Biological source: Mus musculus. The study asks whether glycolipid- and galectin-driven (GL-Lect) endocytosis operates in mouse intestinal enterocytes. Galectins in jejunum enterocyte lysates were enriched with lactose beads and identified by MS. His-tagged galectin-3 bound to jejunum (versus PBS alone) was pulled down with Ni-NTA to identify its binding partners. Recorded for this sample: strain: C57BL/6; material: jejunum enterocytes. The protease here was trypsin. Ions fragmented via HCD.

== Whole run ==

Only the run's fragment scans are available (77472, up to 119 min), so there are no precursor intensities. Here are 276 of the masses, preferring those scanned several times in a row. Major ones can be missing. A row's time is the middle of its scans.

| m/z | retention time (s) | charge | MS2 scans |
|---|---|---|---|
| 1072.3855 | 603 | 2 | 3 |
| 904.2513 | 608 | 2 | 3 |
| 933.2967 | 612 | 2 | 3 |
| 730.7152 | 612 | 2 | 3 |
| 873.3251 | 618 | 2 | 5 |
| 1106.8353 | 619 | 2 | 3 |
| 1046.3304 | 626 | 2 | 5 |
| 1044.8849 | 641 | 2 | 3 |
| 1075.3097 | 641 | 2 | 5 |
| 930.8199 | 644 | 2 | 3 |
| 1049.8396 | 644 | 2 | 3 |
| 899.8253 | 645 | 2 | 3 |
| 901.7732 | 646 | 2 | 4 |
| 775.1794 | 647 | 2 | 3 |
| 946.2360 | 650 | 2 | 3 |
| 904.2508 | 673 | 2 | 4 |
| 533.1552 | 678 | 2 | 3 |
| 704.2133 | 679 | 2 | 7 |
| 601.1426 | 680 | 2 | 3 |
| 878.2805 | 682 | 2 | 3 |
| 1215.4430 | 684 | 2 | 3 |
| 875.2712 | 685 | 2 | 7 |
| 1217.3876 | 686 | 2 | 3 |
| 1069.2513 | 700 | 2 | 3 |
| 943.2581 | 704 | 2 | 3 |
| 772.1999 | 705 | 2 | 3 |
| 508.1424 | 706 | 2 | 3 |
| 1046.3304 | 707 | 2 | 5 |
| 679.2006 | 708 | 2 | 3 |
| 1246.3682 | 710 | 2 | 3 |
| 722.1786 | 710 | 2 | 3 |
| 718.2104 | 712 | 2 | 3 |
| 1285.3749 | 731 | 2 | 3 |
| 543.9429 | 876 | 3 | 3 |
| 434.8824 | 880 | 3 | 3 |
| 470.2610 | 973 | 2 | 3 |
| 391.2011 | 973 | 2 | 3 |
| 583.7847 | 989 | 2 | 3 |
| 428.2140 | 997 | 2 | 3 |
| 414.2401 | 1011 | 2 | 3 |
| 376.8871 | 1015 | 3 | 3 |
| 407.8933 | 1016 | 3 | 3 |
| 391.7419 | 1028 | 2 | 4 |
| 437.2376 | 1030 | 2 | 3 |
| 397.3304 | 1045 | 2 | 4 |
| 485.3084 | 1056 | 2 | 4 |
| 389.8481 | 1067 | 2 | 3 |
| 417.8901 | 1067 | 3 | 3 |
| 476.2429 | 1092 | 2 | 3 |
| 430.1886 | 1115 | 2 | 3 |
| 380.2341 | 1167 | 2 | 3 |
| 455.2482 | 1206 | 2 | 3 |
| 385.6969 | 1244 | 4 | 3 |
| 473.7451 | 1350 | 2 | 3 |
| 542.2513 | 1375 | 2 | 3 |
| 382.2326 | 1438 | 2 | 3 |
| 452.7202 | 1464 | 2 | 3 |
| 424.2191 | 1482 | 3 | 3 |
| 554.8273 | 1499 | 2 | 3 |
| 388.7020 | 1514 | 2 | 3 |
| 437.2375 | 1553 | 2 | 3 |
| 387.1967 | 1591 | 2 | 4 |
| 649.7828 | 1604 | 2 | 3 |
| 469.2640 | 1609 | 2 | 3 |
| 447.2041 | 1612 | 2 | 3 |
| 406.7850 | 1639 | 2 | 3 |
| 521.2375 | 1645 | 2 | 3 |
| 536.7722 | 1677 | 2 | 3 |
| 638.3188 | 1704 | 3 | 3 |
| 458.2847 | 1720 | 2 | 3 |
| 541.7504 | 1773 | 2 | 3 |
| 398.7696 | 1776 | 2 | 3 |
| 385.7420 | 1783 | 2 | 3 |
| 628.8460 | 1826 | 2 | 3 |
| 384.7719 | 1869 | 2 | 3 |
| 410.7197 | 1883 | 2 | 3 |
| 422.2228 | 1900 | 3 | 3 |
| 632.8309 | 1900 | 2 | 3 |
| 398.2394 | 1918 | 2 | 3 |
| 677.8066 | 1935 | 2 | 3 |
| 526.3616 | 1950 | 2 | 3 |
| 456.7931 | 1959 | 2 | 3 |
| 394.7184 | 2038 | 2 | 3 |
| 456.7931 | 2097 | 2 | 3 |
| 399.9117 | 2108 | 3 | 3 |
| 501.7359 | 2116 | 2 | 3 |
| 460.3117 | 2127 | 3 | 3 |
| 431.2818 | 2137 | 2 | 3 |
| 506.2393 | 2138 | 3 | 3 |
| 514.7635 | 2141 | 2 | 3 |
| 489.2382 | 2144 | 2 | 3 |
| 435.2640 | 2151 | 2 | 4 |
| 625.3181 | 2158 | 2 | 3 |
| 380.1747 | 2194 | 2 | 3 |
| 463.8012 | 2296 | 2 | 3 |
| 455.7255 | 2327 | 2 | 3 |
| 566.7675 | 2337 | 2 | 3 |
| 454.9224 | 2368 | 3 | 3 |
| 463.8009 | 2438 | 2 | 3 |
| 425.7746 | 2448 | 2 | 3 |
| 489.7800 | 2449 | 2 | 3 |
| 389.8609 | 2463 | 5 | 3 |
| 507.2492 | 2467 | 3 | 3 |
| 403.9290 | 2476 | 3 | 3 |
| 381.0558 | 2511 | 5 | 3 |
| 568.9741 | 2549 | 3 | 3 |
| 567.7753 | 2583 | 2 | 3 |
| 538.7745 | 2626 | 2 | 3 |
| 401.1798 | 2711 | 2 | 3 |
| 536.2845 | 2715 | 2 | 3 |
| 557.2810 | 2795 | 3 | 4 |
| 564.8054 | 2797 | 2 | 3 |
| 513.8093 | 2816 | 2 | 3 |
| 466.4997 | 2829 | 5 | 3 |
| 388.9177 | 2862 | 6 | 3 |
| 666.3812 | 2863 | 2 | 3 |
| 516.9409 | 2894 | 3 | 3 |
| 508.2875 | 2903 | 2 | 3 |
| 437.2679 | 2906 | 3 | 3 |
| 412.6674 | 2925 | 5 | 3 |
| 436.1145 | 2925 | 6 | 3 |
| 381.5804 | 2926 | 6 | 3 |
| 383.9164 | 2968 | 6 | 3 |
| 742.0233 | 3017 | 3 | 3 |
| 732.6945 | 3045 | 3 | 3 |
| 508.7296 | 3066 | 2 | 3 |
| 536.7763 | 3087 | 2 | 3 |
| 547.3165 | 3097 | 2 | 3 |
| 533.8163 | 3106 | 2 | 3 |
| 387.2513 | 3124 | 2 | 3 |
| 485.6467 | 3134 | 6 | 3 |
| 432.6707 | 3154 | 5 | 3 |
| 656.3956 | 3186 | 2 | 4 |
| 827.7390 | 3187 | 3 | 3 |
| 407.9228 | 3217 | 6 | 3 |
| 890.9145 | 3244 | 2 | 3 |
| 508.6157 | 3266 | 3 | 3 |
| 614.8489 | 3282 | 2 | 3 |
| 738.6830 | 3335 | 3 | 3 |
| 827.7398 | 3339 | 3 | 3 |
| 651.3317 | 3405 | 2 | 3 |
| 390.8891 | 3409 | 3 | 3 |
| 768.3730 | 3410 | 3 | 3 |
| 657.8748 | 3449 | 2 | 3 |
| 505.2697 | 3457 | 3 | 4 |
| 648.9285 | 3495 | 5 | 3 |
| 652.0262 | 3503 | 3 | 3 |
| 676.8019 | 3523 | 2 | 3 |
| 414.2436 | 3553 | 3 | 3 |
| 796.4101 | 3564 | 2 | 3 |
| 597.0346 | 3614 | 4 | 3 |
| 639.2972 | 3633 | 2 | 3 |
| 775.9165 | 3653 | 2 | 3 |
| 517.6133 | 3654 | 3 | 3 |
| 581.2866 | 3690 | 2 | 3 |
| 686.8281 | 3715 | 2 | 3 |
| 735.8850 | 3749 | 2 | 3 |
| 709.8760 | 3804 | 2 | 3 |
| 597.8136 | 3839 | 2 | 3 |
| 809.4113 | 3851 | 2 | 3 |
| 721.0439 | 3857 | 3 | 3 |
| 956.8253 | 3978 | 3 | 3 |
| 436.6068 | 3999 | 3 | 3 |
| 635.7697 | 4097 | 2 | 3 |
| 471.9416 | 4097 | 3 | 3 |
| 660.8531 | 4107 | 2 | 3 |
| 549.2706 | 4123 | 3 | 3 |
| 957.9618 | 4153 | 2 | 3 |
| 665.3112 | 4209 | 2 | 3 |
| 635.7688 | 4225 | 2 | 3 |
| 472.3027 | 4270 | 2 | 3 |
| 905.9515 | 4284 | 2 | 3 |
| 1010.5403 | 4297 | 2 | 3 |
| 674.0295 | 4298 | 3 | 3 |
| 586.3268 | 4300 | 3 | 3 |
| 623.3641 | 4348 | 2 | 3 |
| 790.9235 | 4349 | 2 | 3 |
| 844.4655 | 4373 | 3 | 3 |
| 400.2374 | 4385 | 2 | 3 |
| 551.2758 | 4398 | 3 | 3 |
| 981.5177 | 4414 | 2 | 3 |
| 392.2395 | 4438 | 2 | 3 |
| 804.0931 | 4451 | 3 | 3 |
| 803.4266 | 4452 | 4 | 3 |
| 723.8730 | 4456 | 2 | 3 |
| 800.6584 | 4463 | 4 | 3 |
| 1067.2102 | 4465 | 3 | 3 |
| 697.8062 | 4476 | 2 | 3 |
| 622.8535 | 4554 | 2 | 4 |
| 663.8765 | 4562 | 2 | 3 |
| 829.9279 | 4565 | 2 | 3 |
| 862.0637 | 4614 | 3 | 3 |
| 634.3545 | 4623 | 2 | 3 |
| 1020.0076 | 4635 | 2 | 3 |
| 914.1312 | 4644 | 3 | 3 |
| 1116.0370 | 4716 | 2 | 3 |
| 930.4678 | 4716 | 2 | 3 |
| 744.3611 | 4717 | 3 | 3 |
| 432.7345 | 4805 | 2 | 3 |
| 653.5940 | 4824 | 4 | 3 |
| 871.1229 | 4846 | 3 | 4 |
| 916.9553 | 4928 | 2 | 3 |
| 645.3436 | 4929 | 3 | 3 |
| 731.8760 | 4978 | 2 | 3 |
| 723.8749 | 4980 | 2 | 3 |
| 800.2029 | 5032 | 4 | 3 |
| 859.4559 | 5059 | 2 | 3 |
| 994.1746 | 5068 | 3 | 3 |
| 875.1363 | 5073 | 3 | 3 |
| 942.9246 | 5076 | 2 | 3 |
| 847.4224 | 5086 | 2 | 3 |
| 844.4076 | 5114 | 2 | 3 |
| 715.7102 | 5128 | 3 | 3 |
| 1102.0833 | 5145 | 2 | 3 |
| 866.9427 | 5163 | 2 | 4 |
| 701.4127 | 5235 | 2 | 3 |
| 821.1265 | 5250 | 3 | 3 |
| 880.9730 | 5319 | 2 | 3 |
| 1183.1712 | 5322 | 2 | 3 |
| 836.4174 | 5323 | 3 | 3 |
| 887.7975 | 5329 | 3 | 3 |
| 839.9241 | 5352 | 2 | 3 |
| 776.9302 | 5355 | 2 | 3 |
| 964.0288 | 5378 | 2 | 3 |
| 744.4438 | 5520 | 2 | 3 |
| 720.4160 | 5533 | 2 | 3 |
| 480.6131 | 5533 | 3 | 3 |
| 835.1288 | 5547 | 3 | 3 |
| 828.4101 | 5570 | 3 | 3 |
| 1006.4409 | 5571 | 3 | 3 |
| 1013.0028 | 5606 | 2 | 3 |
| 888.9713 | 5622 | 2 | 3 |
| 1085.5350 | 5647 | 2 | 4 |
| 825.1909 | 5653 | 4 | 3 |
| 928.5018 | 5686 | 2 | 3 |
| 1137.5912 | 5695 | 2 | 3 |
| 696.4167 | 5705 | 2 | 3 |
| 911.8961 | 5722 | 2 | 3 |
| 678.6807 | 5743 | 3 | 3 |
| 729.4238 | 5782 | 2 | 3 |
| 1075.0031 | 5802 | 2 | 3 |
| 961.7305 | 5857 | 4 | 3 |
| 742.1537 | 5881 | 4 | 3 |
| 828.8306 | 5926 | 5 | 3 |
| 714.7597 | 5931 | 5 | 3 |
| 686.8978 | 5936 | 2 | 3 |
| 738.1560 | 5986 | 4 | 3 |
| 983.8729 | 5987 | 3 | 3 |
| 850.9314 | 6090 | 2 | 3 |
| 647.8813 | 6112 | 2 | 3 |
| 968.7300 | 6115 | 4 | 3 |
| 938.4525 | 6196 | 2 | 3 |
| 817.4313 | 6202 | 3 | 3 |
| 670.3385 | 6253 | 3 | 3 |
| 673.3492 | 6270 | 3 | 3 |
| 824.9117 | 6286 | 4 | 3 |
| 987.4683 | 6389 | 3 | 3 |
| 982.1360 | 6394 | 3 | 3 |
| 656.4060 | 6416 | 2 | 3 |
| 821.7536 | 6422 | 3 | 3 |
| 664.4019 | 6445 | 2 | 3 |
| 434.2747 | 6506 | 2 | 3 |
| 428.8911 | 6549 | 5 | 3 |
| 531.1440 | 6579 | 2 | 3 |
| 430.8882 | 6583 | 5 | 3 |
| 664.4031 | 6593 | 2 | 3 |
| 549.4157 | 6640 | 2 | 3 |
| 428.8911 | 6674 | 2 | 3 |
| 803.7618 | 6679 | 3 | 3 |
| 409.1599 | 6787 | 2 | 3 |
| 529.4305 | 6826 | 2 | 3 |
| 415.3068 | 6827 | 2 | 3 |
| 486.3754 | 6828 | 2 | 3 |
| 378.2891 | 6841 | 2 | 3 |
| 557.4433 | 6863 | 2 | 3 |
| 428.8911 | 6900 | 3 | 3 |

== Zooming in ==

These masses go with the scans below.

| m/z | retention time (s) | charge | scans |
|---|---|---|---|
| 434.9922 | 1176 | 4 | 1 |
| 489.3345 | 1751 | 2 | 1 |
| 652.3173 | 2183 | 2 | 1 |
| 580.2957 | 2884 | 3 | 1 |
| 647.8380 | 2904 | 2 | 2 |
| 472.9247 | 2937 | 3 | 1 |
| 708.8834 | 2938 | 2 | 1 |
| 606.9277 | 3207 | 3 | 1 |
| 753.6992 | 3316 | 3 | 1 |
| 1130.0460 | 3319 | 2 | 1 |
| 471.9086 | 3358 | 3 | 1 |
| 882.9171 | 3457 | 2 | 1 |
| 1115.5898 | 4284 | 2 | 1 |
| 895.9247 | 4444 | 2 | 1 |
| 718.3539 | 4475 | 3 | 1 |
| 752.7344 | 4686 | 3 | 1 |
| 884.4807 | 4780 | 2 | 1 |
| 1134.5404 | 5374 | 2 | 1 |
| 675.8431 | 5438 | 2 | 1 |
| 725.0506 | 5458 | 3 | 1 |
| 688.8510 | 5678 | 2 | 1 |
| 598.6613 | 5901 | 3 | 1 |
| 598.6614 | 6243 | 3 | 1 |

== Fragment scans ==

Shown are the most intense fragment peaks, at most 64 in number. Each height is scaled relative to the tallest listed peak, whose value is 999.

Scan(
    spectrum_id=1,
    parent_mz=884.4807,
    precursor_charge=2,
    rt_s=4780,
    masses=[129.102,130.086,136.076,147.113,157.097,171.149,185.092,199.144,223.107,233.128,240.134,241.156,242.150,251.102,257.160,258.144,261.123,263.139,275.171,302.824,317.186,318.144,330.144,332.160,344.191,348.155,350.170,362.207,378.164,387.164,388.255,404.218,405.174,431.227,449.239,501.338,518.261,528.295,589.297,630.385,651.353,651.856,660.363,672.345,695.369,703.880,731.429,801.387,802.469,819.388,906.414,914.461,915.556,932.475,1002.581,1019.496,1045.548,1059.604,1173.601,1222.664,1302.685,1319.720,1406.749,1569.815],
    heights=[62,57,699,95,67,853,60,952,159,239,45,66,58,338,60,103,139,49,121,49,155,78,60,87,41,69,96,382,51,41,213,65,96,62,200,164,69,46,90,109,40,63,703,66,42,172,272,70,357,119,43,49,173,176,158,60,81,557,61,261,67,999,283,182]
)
Peak labels: 147.113 [y1 +K]; 275.171 [y2 +Q]; 388.255 [y3 +L]; 501.338 [y4 +I]; 630.385 [y5 +E]; 731.429 [y6 +T]; 802.469 [y7 +A]; 915.556 [y8 +L]; 1002.581 [y9 +S]; 1059.604 [y10 +G]; 1222.664 [y11 +Y]; 1319.720 [y12 +P]; 660.363 [y12(2+)]; 1406.749 [y13 +S]; 703.880 [y13(2+)]; 1569.815 [y14 +Y]; 199.144 [b2 +VV]; 362.207 [b3 +Y]; 449.239 [b4 +S]; 129.102 [y1-H2O]; 130.086 [y1-NH3]; 257.160 [y2-H2O]; 258.144 [y2-NH3]; 1302.685 [y12-NH3]; 651.353 [y12-H2O(2+)]; 651.856 [y12-NH3(2+)]; 695.369 [y13-NH3(2+)]; 431.227 [b4-H2O]; 171.149 [a2]; 157.097 [internal-SP-CO]; 185.092 [internal-SP]; 223.107 [internal-YS-CO]; 233.128 [internal-PY-CO]; 242.150 [internal-LQ]; 251.102 [internal-YS]; 261.123 [internal-PY]; 263.139 [internal-VY]; 318.144 [internal-PYG]; 330.144 [internal-YSP-H2O]; 332.160 [internal-VYS-H2O]; 348.155 [internal-YSP]; 350.170 [internal-VYS]; 405.174 [internal-SPYG]; 518.261 [internal-PYGSL]; 589.297 [internal-PYGSLA]; 136.076 [imm Y]
Top hit: VVYSPYGSLATEILQK
ID confidence: firm, 99%

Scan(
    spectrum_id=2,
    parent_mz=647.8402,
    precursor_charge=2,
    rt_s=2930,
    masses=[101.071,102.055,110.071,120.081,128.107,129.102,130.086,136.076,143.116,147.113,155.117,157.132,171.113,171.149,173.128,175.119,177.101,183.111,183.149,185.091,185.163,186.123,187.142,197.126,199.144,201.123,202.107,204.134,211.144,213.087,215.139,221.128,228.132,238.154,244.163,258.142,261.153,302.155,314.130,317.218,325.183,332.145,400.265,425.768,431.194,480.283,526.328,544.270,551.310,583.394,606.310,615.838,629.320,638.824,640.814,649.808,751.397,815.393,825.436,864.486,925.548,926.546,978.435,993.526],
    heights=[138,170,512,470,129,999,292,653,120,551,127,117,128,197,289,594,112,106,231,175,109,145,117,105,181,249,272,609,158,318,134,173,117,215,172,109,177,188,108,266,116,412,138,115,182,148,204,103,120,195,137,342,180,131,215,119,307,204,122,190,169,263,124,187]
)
Peak labels: no ion series assigned
Top hit: unidentified

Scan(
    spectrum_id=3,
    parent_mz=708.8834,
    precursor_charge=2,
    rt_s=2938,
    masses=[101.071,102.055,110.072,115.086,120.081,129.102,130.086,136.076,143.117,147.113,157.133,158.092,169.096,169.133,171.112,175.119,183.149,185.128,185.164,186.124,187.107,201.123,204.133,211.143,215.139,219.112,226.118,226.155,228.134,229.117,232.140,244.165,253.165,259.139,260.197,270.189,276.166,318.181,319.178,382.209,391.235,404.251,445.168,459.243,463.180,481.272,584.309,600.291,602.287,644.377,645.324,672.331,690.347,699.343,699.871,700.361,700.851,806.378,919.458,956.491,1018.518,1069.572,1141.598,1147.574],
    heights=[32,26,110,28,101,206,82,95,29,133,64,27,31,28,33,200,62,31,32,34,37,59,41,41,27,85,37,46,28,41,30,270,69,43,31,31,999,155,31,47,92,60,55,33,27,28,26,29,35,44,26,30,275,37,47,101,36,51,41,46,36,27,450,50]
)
Peak labels: 175.119 [y1 +R]; 276.166 [y2 +T]; 602.287 [y6]; 806.378 [y8 +GF]; 919.458 [y9 +L]; 1147.574 [y11 +EV]; 270.189 [b2 +IR]; 1141.598 [b11]; 158.092 [y1-NH3]; 259.139 [y2-NH3]; 253.165 [b2-NH3]; 382.209 [b3-NH3]; 481.272 [b4-NH3]; 699.871 [prec-H2O(2+)]; 700.361 [prec-NH3(2+)]; 143.117 [internal-LG-CO]; 171.112 [internal-LG]; 201.123 [internal-EV-CO]; 229.117 [internal-EV]; 318.181 [internal-LGF]; 102.055 [imm E]; 120.081 [imm F]
Top hit: IREVLGFGGPDTR
ID confidence: firm, 99%

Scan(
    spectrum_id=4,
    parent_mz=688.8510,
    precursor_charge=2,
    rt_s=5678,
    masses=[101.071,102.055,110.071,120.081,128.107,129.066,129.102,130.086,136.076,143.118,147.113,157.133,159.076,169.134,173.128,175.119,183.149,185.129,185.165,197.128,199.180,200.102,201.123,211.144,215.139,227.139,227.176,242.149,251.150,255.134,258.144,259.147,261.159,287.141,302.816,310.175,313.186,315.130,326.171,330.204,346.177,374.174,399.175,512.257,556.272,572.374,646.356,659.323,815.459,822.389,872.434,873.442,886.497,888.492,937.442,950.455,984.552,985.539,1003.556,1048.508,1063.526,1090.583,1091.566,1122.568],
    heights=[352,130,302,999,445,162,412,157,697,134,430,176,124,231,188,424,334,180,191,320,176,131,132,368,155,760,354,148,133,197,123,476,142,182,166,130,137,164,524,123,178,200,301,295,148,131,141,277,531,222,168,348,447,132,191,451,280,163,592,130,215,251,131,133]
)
Peak labels: no ion series assigned
Top hit: not identified

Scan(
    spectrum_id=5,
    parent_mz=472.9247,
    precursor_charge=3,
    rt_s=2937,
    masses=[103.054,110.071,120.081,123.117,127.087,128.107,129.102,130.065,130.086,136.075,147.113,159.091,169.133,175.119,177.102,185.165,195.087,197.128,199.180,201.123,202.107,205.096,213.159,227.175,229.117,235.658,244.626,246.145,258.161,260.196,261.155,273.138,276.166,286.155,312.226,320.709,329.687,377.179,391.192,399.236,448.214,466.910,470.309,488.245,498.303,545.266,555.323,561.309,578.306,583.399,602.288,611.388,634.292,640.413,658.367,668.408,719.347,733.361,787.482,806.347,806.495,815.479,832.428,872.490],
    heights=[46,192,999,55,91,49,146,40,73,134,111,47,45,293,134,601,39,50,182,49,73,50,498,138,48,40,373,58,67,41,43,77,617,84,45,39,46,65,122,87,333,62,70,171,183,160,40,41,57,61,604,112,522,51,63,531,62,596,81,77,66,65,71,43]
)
Same neutral mass as scan 3, at another charge and at about the same time. Recurring here: that scan's y1, y2 and y6.
Peak labels: 175.119 [y1 +R]; 276.166 [y2 +T]; 391.192 [y3 +D]; 488.245 [y4 +P]; 244.626 [y4(2+)]; 545.266 [y5 +G]; 273.138 [y5(2+)]; 602.288 [y6 +G]; 399.236 [b3 +IRE]; 498.303 [b4 +V]; 611.388 [b5 +L]; 668.408 [b6 +G]; 815.479 [b7 +F]; 872.490 [b8 +G]; 127.087 [b2-NH3(2+)]; 470.309 [a4]; 640.413 [a6]; 787.482 [a7]; 177.102 [internal-GF-CO]; 201.123 [internal-EV-CO]; 205.096 [internal-GF]; 229.117 [internal-EV]; 120.081 [imm F]
Top hit: IREVLGFGGPDTR
ID confidence: firm, 99%
Likely also present: LVVWASDR, charge 2, m/z 473.26; its peaks: 213.159 [b2]; 312.226 [b3]; 377.179 [y3]; 448.214 [y4]; 634.292 [y5]; 733.361 [y6]; 832.428 [y7]

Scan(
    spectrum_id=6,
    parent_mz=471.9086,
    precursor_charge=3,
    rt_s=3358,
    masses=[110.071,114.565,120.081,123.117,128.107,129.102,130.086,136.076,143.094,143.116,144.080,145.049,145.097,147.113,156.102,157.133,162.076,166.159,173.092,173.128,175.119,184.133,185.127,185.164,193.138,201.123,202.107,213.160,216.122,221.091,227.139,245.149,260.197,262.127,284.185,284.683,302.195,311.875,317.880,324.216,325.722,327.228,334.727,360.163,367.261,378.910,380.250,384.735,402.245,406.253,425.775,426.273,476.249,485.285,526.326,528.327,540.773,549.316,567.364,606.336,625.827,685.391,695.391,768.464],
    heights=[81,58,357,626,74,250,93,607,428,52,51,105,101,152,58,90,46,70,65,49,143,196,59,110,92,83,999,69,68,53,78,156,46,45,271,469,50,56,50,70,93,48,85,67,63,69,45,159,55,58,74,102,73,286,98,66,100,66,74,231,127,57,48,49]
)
Peak labels: 175.119 [y1 +R]; 476.249 [y8(2+)]; 540.773 [y9(2+) +E]; 625.827 [y11(2+) +GI]; 221.091 [b2 +YG]; 120.081 [imm F]; 136.076 [imm Y]
Top hit: YGIEAFSDSLRR
ID confidence: good, 90%

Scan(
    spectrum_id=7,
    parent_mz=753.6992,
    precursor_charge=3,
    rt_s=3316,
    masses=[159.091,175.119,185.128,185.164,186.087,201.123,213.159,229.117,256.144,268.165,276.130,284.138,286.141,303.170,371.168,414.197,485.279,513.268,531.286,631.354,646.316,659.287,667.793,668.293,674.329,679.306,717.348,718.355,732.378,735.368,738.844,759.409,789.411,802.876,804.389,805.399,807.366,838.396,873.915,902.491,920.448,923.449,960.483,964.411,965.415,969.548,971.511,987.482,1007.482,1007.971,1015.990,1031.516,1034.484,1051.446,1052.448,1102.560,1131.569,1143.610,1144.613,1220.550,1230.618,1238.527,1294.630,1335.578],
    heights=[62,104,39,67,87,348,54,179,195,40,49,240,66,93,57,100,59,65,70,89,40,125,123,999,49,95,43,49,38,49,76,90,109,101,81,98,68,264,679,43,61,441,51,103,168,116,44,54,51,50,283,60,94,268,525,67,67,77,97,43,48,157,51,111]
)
Peak labels: 175.119 [y1 +R]; 805.399 [y7]; 674.329 [y12(2+)]; 738.844 [y13(2+) +E]; 802.876 [y14(2+) +Q]; 838.396 [y15(2+) +A]; 873.915 [y16(2+) +A]; 923.449 [y17(2+) +V]; 987.482 [y18(2+) +Q]; 1015.990 [y19(2+) +G]; 229.117 [b2 +DL]; 286.141 [b3 +G]; 414.197 [b4 +Q]; 513.268 [b5 +V]; 717.348 [y6-NH3]; 1007.482 [y19-NH3(2+)]; 1034.484 [b20-NH3(2+)]; 201.123 [a2]
Top hit: DLGQVAAQEAEREGATEETVR
ID confidence: firm, 99%
Likely also present: GLPWSC(+57.02)SADEVQR, charge 2, m/z 752.85; its peaks: 268.165 [b3]; 531.286 [y4]; 646.316 [y5]; 964.411 [y8]; 1051.446 [y9]

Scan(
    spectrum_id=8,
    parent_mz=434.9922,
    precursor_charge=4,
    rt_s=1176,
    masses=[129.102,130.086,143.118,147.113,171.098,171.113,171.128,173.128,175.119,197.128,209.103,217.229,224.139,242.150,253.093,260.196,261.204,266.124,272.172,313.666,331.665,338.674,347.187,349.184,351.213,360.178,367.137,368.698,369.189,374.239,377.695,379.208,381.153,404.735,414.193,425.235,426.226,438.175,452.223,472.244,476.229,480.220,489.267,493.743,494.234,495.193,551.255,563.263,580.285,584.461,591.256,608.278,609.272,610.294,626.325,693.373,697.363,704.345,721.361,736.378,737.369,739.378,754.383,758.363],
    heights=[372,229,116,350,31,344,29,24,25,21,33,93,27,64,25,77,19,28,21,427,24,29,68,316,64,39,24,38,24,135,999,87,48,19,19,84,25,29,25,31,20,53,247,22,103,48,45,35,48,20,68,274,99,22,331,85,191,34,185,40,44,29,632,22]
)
Peak labels: no ion series assigned
Top hit: no peptide assigned
Seems to contain ions of: LGAHDNLK, charge 2, m/z 434.24; its peaks: 147.113 [y1]; 171.113 [b2]; 242.150 [b3]; 260.196 [y2]; 374.239 [y3]; 379.208 [b4]; 489.267 [y4]; 494.234 [b5]; 608.278 [b6]; 626.325 [y5]; 697.363 [y6]; 721.361 [b7]; 754.383 [y7]

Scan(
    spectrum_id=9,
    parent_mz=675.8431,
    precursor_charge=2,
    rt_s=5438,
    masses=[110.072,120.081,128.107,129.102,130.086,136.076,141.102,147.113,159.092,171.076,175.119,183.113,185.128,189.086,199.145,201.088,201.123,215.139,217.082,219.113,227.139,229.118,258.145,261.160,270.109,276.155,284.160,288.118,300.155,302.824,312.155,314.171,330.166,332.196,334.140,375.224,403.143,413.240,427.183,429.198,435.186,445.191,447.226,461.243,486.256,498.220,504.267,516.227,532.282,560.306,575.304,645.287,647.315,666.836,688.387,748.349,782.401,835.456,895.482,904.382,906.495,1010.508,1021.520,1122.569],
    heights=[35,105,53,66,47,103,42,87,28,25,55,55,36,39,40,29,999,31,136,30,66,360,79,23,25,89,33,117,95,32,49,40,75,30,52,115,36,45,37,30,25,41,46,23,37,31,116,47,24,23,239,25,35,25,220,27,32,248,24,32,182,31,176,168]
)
Peak labels: 147.113 [y1 +K]; 276.155 [y2 +E]; 375.224 [y3 +V]; 504.267 [y4 +E]; 575.304 [y5 +A]; 688.387 [y6 +L]; 835.456 [y7 +F]; 906.495 [y8 +A]; 1021.520 [y9 +D]; 1122.569 [y10 +T]; 229.118 [b2 +DL]; 330.166 [b3 +T]; 445.191 [b4 +D]; 516.227 [b5 +A]; 129.102 [y1-H2O]; 130.086 [y1-NH3]; 258.145 [y2-H2O]; 486.256 [y4-H2O]; 312.155 [b3-H2O]; 427.183 [b4-H2O]; 498.220 [b5-H2O]; 645.287 [b6-H2O]; 201.123 [a2]; 666.836 [prec-H2O(2+)]; 185.128 [internal-LA]; 189.086 [internal-TD-CO]; 201.088 [internal-AE]; 215.139 [internal-LT]; 217.082 [internal-TD]; 219.113 [internal-AF]; 261.160 [internal-FL]; 270.109 [internal-TDA-H2O]; 288.118 [internal-TDA]; 300.155 [internal-AEV]; 314.171 [internal-LAE]; 332.196 [internal-AFL]; 334.140 [internal-DAF]; 413.240 [internal-LAEV]; 429.198 [internal-AEVE]; 435.186 [internal-TDAF]; 447.226 [internal-DAFL]; 461.243 [internal-FLAE]; 120.081 [imm F]
Top hit: DLTDAFLAEVEK
ID confidence: firm, 99%

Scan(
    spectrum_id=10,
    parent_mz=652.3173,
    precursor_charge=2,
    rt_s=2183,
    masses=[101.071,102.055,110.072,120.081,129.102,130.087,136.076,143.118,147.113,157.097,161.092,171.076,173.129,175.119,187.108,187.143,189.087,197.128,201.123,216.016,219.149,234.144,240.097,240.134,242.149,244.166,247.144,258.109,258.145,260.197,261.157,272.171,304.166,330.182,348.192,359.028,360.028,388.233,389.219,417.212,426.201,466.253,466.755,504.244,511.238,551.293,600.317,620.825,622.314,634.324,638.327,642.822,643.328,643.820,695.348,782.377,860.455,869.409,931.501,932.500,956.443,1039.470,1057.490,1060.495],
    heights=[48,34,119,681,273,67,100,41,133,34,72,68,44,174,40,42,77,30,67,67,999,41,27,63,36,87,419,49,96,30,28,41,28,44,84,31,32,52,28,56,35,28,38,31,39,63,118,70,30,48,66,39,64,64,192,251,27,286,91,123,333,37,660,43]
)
Peak labels: 175.119 [y1 +R]; 388.233 [y4 +GGV]; 551.293 [y5 +Y]; 638.327 [y6 +S]; 695.348 [y7 +G]; 782.377 [y8 +S]; 869.409 [y9 +S]; 956.443 [y10 +S]; 1057.490 [y11 +T]; 247.144 [b2 +FV]; 348.192 [b3 +T]; 426.201 [y9-H2O(2+)]; 1039.470 [y11-H2O]; 330.182 [b3-H2O]; 417.212 [b4-H2O]; 504.244 [b5-H2O]; 219.149 [a2]; 129.102 [internal-GV-CO]; 157.097 [internal-GV]; 161.092 [internal-TS-CO]; 171.076 [internal-TS-H2O]; 173.129 [internal-VT-CO]; 189.087 [internal-TS]; 201.123 [internal-VT]; 120.081 [imm F]; 136.076 [imm Y]
Top hit: FVTSSSGSYGGVR
ID confidence: firm, 99%

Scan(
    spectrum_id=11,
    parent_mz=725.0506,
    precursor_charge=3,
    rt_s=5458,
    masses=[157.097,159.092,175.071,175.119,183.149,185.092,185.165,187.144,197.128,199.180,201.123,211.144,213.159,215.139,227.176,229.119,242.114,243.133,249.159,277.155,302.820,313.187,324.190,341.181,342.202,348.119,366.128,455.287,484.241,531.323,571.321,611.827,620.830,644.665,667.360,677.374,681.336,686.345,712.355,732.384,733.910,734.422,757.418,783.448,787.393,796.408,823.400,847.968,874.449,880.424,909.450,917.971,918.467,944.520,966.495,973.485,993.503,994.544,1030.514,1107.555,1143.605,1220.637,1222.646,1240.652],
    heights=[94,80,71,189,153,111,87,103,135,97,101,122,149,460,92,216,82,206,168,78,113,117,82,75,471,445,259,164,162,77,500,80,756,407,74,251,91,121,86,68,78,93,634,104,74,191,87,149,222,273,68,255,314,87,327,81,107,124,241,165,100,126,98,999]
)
Peak labels: 531.323 [y4]; 757.418 [y6 +PE]; 973.485 [y8 +TD]; 1030.514 [y9 +G]; 1143.605 [y10 +L]; 1240.652 [y11 +P]; 620.830 [y11(2+)]; 677.374 [y12(2+) +L]; 733.910 [y13(2+) +L]; 783.448 [y14(2+) +V]; 847.968 [y15(2+) +E]; 366.128 [b3 +DSY]; 1222.646 [y11-H2O]; 611.827 [y11-H2O(2+)]; 348.119 [b3-H2O]; 175.071 [a2]; 324.190 [internal-IEV-H2O]; 342.202 [internal-IEV]; 455.287 [internal-IEVL]
Top hit: DSYIEVLLPLGTDPELRDK
ID confidence: firm, 99%
Likely also present: ELPSGVEELLNLGHDPLADR, charge 3, m/z 725.37; its peaks: 175.119 [y1]; 243.133 [b2]; 484.241 [b5]; 571.321 [y5]; 686.345 [y6]; 712.355 [b7]; 823.400 [y7]; 880.424 [y8]; 993.503 [y9]; 1107.555 [y10]; 1220.637 [y11]

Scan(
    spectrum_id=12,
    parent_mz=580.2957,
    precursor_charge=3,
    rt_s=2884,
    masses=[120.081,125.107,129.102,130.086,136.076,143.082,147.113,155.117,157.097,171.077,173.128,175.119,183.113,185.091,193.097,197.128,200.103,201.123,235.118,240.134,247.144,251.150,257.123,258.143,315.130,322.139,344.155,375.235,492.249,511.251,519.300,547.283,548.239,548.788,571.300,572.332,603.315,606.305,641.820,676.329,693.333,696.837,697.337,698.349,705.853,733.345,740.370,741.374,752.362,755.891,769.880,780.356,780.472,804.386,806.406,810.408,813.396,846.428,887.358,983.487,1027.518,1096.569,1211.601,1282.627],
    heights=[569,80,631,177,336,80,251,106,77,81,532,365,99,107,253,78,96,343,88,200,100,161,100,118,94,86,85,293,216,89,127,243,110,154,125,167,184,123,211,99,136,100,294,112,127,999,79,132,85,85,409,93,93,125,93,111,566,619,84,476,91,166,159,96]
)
Peak labels: 175.119 [y1 +R]; 375.235 [y3 +SI]; 547.283 [y5 +GD]; 676.329 [y6 +E]; 733.345 [y7 +G]; 846.428 [y8 +I]; 983.487 [y9 +H]; 492.249 [y9(2+)]; 1096.569 [y10 +L]; 548.788 [y10(2+)]; 1211.601 [y11 +D]; 606.305 [y11(2+)]; 1282.627 [y12 +A]; 641.820 [y12(2+)]; 705.853 [y13(2+) +Q]; 741.374 [y14(2+) +A]; 769.880 [y15(2+) +G]; 813.396 [y16(2+) +S]; 201.123 [b2 +LS]; 258.143 [b3 +G]; 696.837 [y13-H2O(2+)]; 697.337 [y13-NH3(2+)]; 804.386 [y16-H2O(2+)]; 183.113 [b2-H2O]; 240.134 [b3-H2O]; 511.251 [b6-NH3]; 173.128 [a2]; 200.103 [internal-AQ]; 251.150 [internal-LH]; 257.123 [internal-GAQ]; 315.130 [internal-QAD]; 344.155 [internal-SGAQ]
Top hit: LSGAQADLHIGEGDSIR
ID confidence: firm, 99%

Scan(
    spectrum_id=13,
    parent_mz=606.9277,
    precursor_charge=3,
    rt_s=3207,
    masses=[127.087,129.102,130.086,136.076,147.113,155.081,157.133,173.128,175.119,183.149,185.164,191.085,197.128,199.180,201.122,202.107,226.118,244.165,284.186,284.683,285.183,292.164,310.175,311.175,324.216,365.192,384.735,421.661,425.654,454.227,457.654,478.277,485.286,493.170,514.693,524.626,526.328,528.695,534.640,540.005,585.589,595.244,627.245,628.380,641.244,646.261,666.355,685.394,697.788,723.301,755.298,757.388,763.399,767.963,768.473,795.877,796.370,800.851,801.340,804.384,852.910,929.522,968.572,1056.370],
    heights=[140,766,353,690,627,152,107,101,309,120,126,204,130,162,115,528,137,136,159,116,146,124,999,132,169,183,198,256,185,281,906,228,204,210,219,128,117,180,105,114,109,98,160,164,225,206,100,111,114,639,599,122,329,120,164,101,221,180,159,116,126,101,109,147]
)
Peak labels: 147.113 [y1 +K]; 310.175 [y2 +Y]; 763.399 [y7]; 800.851 [y15(2+)]; 1056.370 [b10]; 129.102 [y1-H2O]; 130.086 [y1-NH3]; 292.164 [y2-H2O]; 155.081 [b2-CH4SO]; 646.261 [b6-H2O]; 191.085 [a2]; 226.118 [internal-APG]; 454.227 [internal-PGALD]; 136.076 [imm Y]
Top hit: M(+15.99)APYQGPDAAPGALDYK with a calcium ion in place of two protons (+37.947 Da) (unlocalised)
ID confidence: tentative, 40%

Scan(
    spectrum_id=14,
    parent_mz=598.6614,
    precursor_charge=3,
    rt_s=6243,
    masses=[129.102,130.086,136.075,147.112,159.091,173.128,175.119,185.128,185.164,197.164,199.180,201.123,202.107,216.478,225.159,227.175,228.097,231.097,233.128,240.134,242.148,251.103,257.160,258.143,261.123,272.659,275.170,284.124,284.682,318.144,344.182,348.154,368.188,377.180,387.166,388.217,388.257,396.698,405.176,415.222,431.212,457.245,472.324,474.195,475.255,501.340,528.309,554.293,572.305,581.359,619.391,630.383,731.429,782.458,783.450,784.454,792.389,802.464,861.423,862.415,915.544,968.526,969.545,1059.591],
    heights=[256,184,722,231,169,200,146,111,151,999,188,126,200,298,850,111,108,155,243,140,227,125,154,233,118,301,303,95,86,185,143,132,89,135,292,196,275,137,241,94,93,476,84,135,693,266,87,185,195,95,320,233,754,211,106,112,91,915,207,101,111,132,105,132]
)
Against scan 1, the neutral mass is about 26.02 Da heavier. Recurring here: that scan's y2, y3, y4, y5, y6, y7, y8 and y10. Moved by the same mass: that scan's b2 to 225.159, b3 to 388.217, b4 to 475.255.
Peak labels: 147.112 [y1 +K]; 275.170 [y2 +Q]; 388.257 [y3 +L]; 501.340 [y4 +I]; 630.383 [y5 +E]; 731.429 [y6 +T]; 802.464 [y7 +A]; 915.544 [y8 +L]; 1059.591 [y10 +GS]; 225.159 [b2 +(+26.02)-VV]; 388.217 [b3 +Y]; 475.255 [b4 +S]; 572.305 [b5 +P]; 792.389 [b7 +YG]; 129.102 [y1-H2O]; 130.086 [y1-NH3]; 257.160 [y2-H2O]; 258.143 [y2-NH3]; 784.454 [y7-H2O]; 457.245 [b4-H2O]; 554.293 [b5-H2O]; 861.423 [b8-H2O]; 197.164 [a2]; 173.128 [internal-SL-CO]; 185.128 [internal-LA]; 199.180 [internal-IL-CO]; 201.123 [internal-SL]; 227.175 [internal-IL]; 231.097 [internal-TE]; 233.128 [internal-PY-CO]; 242.148 [internal-LQ]; 251.103 [internal-YS]; 261.123 [internal-PY]; 318.144 [internal-PYG]; 344.182 [internal-TEI]; 348.154 [internal-YSP]; 405.176 [internal-SPYG]; 136.075 [imm Y]
Top hit: (+26.02)-VVYSPYGSLATEILQK
ID confidence: good, 90%

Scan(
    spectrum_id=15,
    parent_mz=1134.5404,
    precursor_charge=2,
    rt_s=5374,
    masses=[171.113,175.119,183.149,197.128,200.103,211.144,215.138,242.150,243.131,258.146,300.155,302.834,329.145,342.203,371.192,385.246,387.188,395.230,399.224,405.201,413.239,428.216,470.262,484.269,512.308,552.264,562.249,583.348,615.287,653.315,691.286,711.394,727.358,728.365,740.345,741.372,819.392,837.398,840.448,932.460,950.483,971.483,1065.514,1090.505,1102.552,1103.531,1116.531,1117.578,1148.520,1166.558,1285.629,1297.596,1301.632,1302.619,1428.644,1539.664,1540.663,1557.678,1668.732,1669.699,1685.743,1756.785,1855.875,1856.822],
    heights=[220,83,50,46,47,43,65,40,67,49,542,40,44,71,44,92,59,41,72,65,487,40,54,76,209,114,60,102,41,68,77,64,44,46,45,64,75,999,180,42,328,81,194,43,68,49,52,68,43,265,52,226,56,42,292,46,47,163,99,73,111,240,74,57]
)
Peak labels: 405.201 [y3 +EEK]; 552.264 [y4 +F]; 653.315 [y5 +T]; 740.345 [y6 +S]; 837.398 [y7 +P]; 950.483 [y8 +L]; 1065.514 [y9 +D]; 1166.558 [y10 +T]; 1297.596 [y11 +M]; 1428.644 [y12 +M]; 1557.678 [y13 +E]; 1685.743 [y14 +Q]; 1756.785 [y15 +A]; 171.113 [b2 +AV]; 300.155 [b3 +E]; 413.239 [b4 +I]; 512.308 [b5 +V]; 583.348 [b6 +A]; 711.394 [b7 +Q]; 840.448 [b8 +E]; 971.483 [b9 +M]; 258.146 [y2-H2O]; 387.188 [y3-H2O]; 819.392 [y7-H2O]; 932.460 [y8-H2O]; 1539.664 [y13-H2O]; 1540.663 [y13-NH3]; 1668.732 [y14-NH3]; 1090.505 [y19-NH3(2+)]; 395.230 [b4-H2O]; 385.246 [a4]; 183.149 [internal-LP-CO]; 200.103 [internal-AQ]; 211.144 [internal-LP]; 329.145 [internal-AQE]; 342.203 [internal-VEI]; 399.224 [internal-LPST]; 428.216 [internal-VAQE]; 562.249 [internal-PSTFE]
Top hit: AVEIVAQEMMTDLPSTFEEK
ID confidence: firm, 99%

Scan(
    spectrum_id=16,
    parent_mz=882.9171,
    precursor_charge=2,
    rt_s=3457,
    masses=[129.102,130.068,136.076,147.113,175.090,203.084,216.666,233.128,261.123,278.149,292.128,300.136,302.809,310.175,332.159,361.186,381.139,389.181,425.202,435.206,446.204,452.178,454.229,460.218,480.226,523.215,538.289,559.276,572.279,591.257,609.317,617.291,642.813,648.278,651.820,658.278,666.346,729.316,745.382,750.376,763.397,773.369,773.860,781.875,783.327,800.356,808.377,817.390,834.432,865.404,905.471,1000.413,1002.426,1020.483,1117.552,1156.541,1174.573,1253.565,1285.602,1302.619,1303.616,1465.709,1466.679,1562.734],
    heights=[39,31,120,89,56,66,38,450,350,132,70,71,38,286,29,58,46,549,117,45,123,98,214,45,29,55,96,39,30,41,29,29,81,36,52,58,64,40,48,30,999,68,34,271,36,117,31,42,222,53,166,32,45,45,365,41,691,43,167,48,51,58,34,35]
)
Peak labels: 147.113 [y1 +K]; 310.175 [y2 +Y]; 425.202 [y3 +D]; 538.289 [y4 +L]; 609.317 [y5 +A]; 666.346 [y6 +G]; 763.397 [y7 +P]; 834.432 [y8 +A]; 905.471 [y9 +A]; 1020.483 [y10 +D]; 1117.552 [y11 +P]; 559.276 [y11(2+)]; 1174.573 [y12 +G]; 1302.619 [y13 +Q]; 651.820 [y13(2+)]; 1465.709 [y14 +Y]; 1562.734 [y15 +P]; 781.875 [y15(2+)]; 817.390 [y16(2+) +A]; 203.084 [b2 +MA]; 300.136 [b3 +P]; 591.257 [b5 +YQ]; 648.278 [b6 +G]; 1002.426 [b10]; 129.102 [y1-H2O]; 745.382 [y7-H2O]; 1156.541 [y12-H2O]; 1285.602 [y13-NH3]; 642.813 [y13-H2O(2+)]; 773.369 [y15-NH3(2+)]; 808.377 [y16-H2O(2+)]; 175.090 [a2]; 233.128 [internal-PY-CO]; 261.123 [internal-PY]; 292.128 [internal-YQ]; 332.159 [internal-APY]; 389.181 [internal-PYQ]; 446.204 [internal-PYQG]; 454.229 [internal-PGALD]; 460.218 [internal-APYQ]; 617.291 [internal-PGALDY]; 658.278 [internal-PYQGPD]; 136.076 [imm Y]; 1303.616 [y13+i]
Top hit: MAPYQGPDAAPGALDYK
ID confidence: firm, 99%

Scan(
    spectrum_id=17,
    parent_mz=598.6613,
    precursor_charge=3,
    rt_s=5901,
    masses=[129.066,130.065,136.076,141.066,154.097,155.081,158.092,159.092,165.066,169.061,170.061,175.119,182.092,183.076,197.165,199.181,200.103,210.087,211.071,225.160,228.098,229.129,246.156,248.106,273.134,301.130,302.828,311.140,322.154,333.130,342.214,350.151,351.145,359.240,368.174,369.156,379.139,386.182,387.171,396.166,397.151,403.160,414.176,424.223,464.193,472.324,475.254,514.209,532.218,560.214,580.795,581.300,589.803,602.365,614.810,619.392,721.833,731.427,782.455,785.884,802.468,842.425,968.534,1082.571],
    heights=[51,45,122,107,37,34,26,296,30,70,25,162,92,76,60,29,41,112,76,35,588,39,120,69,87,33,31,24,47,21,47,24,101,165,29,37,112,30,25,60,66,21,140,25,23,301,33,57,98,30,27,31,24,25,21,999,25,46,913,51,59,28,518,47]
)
Peak labels: 731.427 [y6]; 802.468 [y7 +A]; 225.160 [b2 +(+26.02)-VV]; 475.254 [b4 +YS]; 197.165 [a2]; 136.076 [imm Y]
Top hit: (+26.02)-VVYSPYGSLATEILQK
ID confidence: tentative, 40%

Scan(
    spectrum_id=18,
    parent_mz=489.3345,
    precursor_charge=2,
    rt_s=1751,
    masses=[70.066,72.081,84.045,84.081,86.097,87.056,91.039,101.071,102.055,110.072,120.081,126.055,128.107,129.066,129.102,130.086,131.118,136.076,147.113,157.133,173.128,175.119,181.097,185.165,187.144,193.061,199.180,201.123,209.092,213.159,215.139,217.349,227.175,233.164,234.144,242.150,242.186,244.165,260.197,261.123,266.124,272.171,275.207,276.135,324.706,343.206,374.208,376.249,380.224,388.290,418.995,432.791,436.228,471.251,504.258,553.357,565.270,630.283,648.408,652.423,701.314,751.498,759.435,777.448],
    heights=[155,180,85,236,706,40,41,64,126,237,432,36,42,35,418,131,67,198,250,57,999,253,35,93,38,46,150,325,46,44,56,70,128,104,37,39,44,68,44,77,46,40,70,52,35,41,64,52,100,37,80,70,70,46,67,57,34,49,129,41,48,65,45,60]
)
Peak labels: 175.119 [y1 +R]; 553.357 [y4 +HLK]; 652.423 [y5 +V]; 751.498 [y6 +V]; 376.249 [y6(2+)]; 432.791 [y7(2+) +L]; 227.175 [b2 +IL]; 199.180 [a2]; 72.081 [imm V]; 84.081 [imm K-NH3]; 86.097 [imm L/I]; 110.072 [imm H]
Top hit: ILVVHLKR
ID confidence: firm, 98%

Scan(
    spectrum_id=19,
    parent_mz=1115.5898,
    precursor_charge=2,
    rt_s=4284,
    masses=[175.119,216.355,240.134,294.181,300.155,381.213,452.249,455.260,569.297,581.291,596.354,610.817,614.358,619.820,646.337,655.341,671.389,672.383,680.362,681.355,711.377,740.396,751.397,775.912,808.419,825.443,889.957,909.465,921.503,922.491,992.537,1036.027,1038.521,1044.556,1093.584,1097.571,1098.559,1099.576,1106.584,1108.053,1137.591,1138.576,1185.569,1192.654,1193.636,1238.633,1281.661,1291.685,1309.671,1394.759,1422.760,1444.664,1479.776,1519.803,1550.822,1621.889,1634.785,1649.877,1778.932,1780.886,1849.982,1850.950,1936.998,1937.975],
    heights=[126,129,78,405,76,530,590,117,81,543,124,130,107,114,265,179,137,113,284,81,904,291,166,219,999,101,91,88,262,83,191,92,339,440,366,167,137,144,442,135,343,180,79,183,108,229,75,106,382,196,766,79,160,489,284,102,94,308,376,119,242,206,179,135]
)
Peak labels: 294.181 [y2 +FK]; 381.213 [y3 +S]; 452.249 [y4 +A]; 581.291 [y5 +E]; 680.362 [y6 +V]; 751.397 [y7 +A]; 921.503 [y9 +IG]; 992.537 [y10 +A]; 1093.584 [y11 +T]; 1192.654 [y12 +V]; 1519.803 [y15 +PTE]; 1044.556 [y20(2+)]; 240.134 [b3 +AAP]; 596.354 [b6 +LSR]; 711.377 [b7 +D]; 1038.521 [b10 +PTE]; 1137.591 [b11 +V]; 569.297 [b11(2+)]; 1238.633 [b12 +T]; 619.820 [b12(2+)]; 1309.671 [b13 +A]; 655.341 [b13(2+)]; 1422.760 [b14 +I]; 1479.776 [b15 +G]; 740.396 [b15(2+)]; 1550.822 [b16 +A]; 775.912 [b16(2+)]; 1649.877 [b17 +V]; 825.443 [b17(2+)]; 1778.932 [b18 +E]; 889.957 [b18(2+)]; 1849.982 [b19 +A]; 1936.998 [b20 +S]; 1036.027 [y20-NH3(2+)]; 610.817 [b12-H2O(2+)]; 646.337 [b13-H2O(2+)]; 1394.759 [a14]; 1621.889 [a17]; 1106.584 [prec-H2O(2+)]; 300.155 [internal-AVE]
Top hit: AAPLSRDPTEVTAIGAVEASFK
ID confidence: firm, 99%

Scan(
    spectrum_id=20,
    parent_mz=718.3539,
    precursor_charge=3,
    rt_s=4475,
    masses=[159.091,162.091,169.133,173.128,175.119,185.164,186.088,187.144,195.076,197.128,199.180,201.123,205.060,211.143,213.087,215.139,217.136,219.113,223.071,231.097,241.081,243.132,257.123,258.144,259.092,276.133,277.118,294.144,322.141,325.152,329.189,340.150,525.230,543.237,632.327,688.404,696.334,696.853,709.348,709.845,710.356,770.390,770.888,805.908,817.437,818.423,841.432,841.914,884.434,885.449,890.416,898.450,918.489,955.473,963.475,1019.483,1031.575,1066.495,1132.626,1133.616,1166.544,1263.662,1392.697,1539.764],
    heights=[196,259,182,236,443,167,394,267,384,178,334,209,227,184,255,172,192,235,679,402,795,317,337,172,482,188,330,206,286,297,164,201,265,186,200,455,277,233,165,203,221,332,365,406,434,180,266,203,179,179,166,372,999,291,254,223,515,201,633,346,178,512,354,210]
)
Peak labels: 688.404 [y6]; 817.437 [y7 +E]; 918.489 [y8 +T]; 1031.575 [y9 +L]; 1132.626 [y10 +T]; 1263.662 [y11 +M]; 632.327 [y11(2+)]; 1392.697 [y12 +E]; 696.853 [y12(2+)]; 1539.764 [y13 +F]; 770.390 [y13(2+)]; 805.908 [y14(2+) +A]; 841.432 [y15(2+) +A]; 898.450 [y16(2+) +N]; 259.092 [b2 +(+42.01)-ES]; 543.237 [b5 +VNA]; 258.144 [y2-H2O]; 241.081 [b2-H2O]; 340.150 [b3-H2O]; 525.230 [b5-H2O]; 231.097 [a2]; 186.088 [internal-NA]; 187.144 [internal-TL-CO]; 197.128 [internal-TL-H2O]; 215.139 [internal-TL]; 219.113 [internal-AF]; 243.132 [internal-LE]; 257.123 [internal-NAA]; 277.118 [internal-FE]; 770.888 [y13(2+)+i]
Top hit: (+42.01)-ESVNAAFEMTLTEGNKLEK
ID confidence: fair, 80%

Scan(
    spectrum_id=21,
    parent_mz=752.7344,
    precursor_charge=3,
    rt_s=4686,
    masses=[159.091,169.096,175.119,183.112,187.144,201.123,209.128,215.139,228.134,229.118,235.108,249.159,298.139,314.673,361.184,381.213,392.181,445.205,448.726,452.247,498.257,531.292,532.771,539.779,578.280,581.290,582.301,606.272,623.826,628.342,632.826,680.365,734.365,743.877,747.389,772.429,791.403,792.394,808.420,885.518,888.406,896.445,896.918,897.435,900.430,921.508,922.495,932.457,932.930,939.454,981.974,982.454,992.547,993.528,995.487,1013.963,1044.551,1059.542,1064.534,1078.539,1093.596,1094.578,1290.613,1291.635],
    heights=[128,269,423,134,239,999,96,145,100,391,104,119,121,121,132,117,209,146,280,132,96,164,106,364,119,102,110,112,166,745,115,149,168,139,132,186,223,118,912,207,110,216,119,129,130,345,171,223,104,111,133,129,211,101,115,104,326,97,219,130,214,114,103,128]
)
Peak labels: 381.213 [y3 +SFK]; 452.247 [y4 +A]; 581.290 [y5 +E]; 680.365 [y6 +V]; 808.420 [y8 +GA]; 921.508 [y9 +I]; 992.547 [y10 +A]; 1093.596 [y11 +T]; 1044.551 [y20(2+)]; 169.096 [b2 +(+26.02)-AA]; 1064.534 [b10]; 532.771 [b10(2+)]; 582.301 [b11(2+) +V]; 632.826 [b12(2+) +T]; 734.365 [y7-NH3]; 791.403 [y8-NH3]; 623.826 [b12-H2O(2+)]; 228.134 [internal-GAV]
Top hit: (+26.02)-AAPLSRDPTEVTAIGAVEASFK
ID confidence: speculative, 35%

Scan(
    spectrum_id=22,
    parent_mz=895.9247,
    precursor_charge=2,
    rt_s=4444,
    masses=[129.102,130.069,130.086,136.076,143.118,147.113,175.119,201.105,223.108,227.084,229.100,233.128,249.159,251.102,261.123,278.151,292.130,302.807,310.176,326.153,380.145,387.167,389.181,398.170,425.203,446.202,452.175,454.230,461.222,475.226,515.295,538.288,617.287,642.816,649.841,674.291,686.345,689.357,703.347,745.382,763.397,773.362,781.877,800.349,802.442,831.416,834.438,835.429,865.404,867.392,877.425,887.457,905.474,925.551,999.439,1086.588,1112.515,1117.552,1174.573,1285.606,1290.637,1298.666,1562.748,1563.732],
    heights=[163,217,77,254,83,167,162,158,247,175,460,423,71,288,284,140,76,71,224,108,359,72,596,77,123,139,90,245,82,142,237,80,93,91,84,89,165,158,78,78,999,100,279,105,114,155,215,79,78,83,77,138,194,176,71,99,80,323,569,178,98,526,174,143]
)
Against scan 16, this peptide measures about 26.02 Da heavier. Shared peaks include scan 16's y4, y7, y8, y9, y11, y12, y15 and y15(2+). Moved by the same mass: that scan's b2 to 229.100, b3 to 326.153, b6 to 674.291.
Peak labels: 147.113 [y1 +K]; 310.176 [y2 +Y]; 425.203 [y3 +D]; 538.288 [y4 +L]; 763.397 [y7 +PGA]; 834.438 [y8 +A]; 905.474 [y9 +A]; 1117.552 [y11 +PD]; 1174.573 [y12 +G]; 1562.748 [y15 +PYQ]; 781.877 [y15(2+)]; 229.100 [b2 +(+26.02)-MA]; 326.153 [b3 +P]; 674.291 [b6 +YQG]; 129.102 [y1-H2O]; 130.086 [y1-NH3]; 745.382 [y7-H2O]; 887.457 [y9-H2O]; 1285.606 [y13-NH3]; 642.816 [y13-H2O(2+)]; 773.362 [y15-NH3(2+)]; 130.069 [a1]; 201.105 [a2]; 233.128 [internal-PY-CO]; 261.123 [internal-PY]; 292.130 [internal-YQ]; 389.181 [internal-PYQ]; 446.202 [internal-PYQG]; 454.230 [internal-PGALD]; 136.076 [imm Y]
Top hit: (+26.02)-MAPYQGPDAAPGALDYK
ID confidence: good, 85%

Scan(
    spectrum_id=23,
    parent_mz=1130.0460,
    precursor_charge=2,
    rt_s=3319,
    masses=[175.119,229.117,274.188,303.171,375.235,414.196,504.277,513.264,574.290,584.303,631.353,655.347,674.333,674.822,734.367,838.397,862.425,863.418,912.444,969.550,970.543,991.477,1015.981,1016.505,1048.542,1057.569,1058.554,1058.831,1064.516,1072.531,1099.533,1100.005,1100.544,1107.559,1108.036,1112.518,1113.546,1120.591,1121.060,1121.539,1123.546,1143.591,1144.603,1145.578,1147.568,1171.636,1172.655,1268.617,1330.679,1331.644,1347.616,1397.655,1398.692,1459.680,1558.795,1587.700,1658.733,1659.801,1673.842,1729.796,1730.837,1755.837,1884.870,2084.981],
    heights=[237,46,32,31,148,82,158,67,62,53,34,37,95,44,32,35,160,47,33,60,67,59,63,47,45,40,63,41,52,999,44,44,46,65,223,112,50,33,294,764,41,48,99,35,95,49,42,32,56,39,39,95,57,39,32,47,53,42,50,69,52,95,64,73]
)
The same neutral mass as scan 7, at another charge and at about the same time. Recurring here: that scan's b2, b4, b5, y1, y12(2+), y15(2+) and y19(2+).
Peak labels: 175.119 [y1 +R]; 274.188 [y2 +V]; 375.235 [y3 +T]; 504.277 [y4 +E]; 734.367 [y6 +TE]; 862.425 [y8 +GA]; 991.477 [y9 +E]; 1147.568 [y10 +R]; 574.290 [y10(2+)]; 674.333 [y12(2+) +AE]; 838.397 [y15(2+) +AQE]; 1015.981 [y19(2+)]; 1072.531 [y20(2+) +L]; 229.117 [b2 +DL]; 414.196 [b4 +GQ]; 513.264 [b5 +V]; 584.303 [b6 +A]; 655.347 [b7 +A]; 912.444 [b9 +QE]; 1112.518 [b11 +AE]; 1268.617 [b12 +R]; 1397.655 [b13 +E]; 1755.837 [b17]; 1884.870 [b18 +E]; 2084.981 [b20 +TV]; 1459.680 [y13-NH3]; 1587.700 [y14-NH3]; 1658.733 [y15-NH3]; 1729.796 [y16-NH3]; 1121.060 [prec-H2O(2+)]; 1121.539 [prec-NH3(2+)]
Top hit: DLGQVAAQEAEREGATEETVR
ID confidence: firm, 99%

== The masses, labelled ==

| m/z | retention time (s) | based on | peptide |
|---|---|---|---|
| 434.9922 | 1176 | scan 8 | unassigned |
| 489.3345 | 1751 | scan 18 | ILVVHLKR |
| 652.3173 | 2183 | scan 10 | FVTSSSGSYGGVR |
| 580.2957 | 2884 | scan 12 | LSGAQADLHIGEGDSIR |
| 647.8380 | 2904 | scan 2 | unassigned |
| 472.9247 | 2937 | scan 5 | IREVLGFGGPDTR |
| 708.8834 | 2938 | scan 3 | IREVLGFGGPDTR |
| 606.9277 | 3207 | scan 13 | M(+15.99)APYQGPDAAPGALDYK with a calcium ion in place of two protons (+37.947 Da); the site is not settled (only a guess) |
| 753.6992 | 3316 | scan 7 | DLGQVAAQEAEREGATEETVR |
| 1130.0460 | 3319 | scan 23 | DLGQVAAQEAEREGATEETVR |
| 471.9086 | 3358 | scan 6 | YGIEAFSDSLRR |
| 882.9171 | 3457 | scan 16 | MAPYQGPDAAPGALDYK |
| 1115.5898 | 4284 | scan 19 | AAPLSRDPTEVTAIGAVEASFK |
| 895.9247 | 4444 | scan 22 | (+26.02)-MAPYQGPDAAPGALDYK |
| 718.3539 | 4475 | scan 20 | (+42.01)-ESVNAAFEMTLTEGNKLEK (uncertain) |
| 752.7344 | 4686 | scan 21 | (+26.02)-AAPLSRDPTEVTAIGAVEASFK (only a guess) |
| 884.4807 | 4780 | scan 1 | VVYSPYGSLATEILQK |
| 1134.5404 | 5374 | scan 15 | AVEIVAQEMMTDLPSTFEEK |
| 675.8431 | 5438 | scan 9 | DLTDAFLAEVEK |
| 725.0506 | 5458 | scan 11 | DSYIEVLLPLGTDPELRDK |
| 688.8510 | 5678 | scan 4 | unassigned |
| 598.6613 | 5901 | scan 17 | (+26.02)-VVYSPYGSLATEILQK (only a guess) |
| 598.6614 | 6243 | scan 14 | (+26.02)-VVYSPYGSLATEILQK |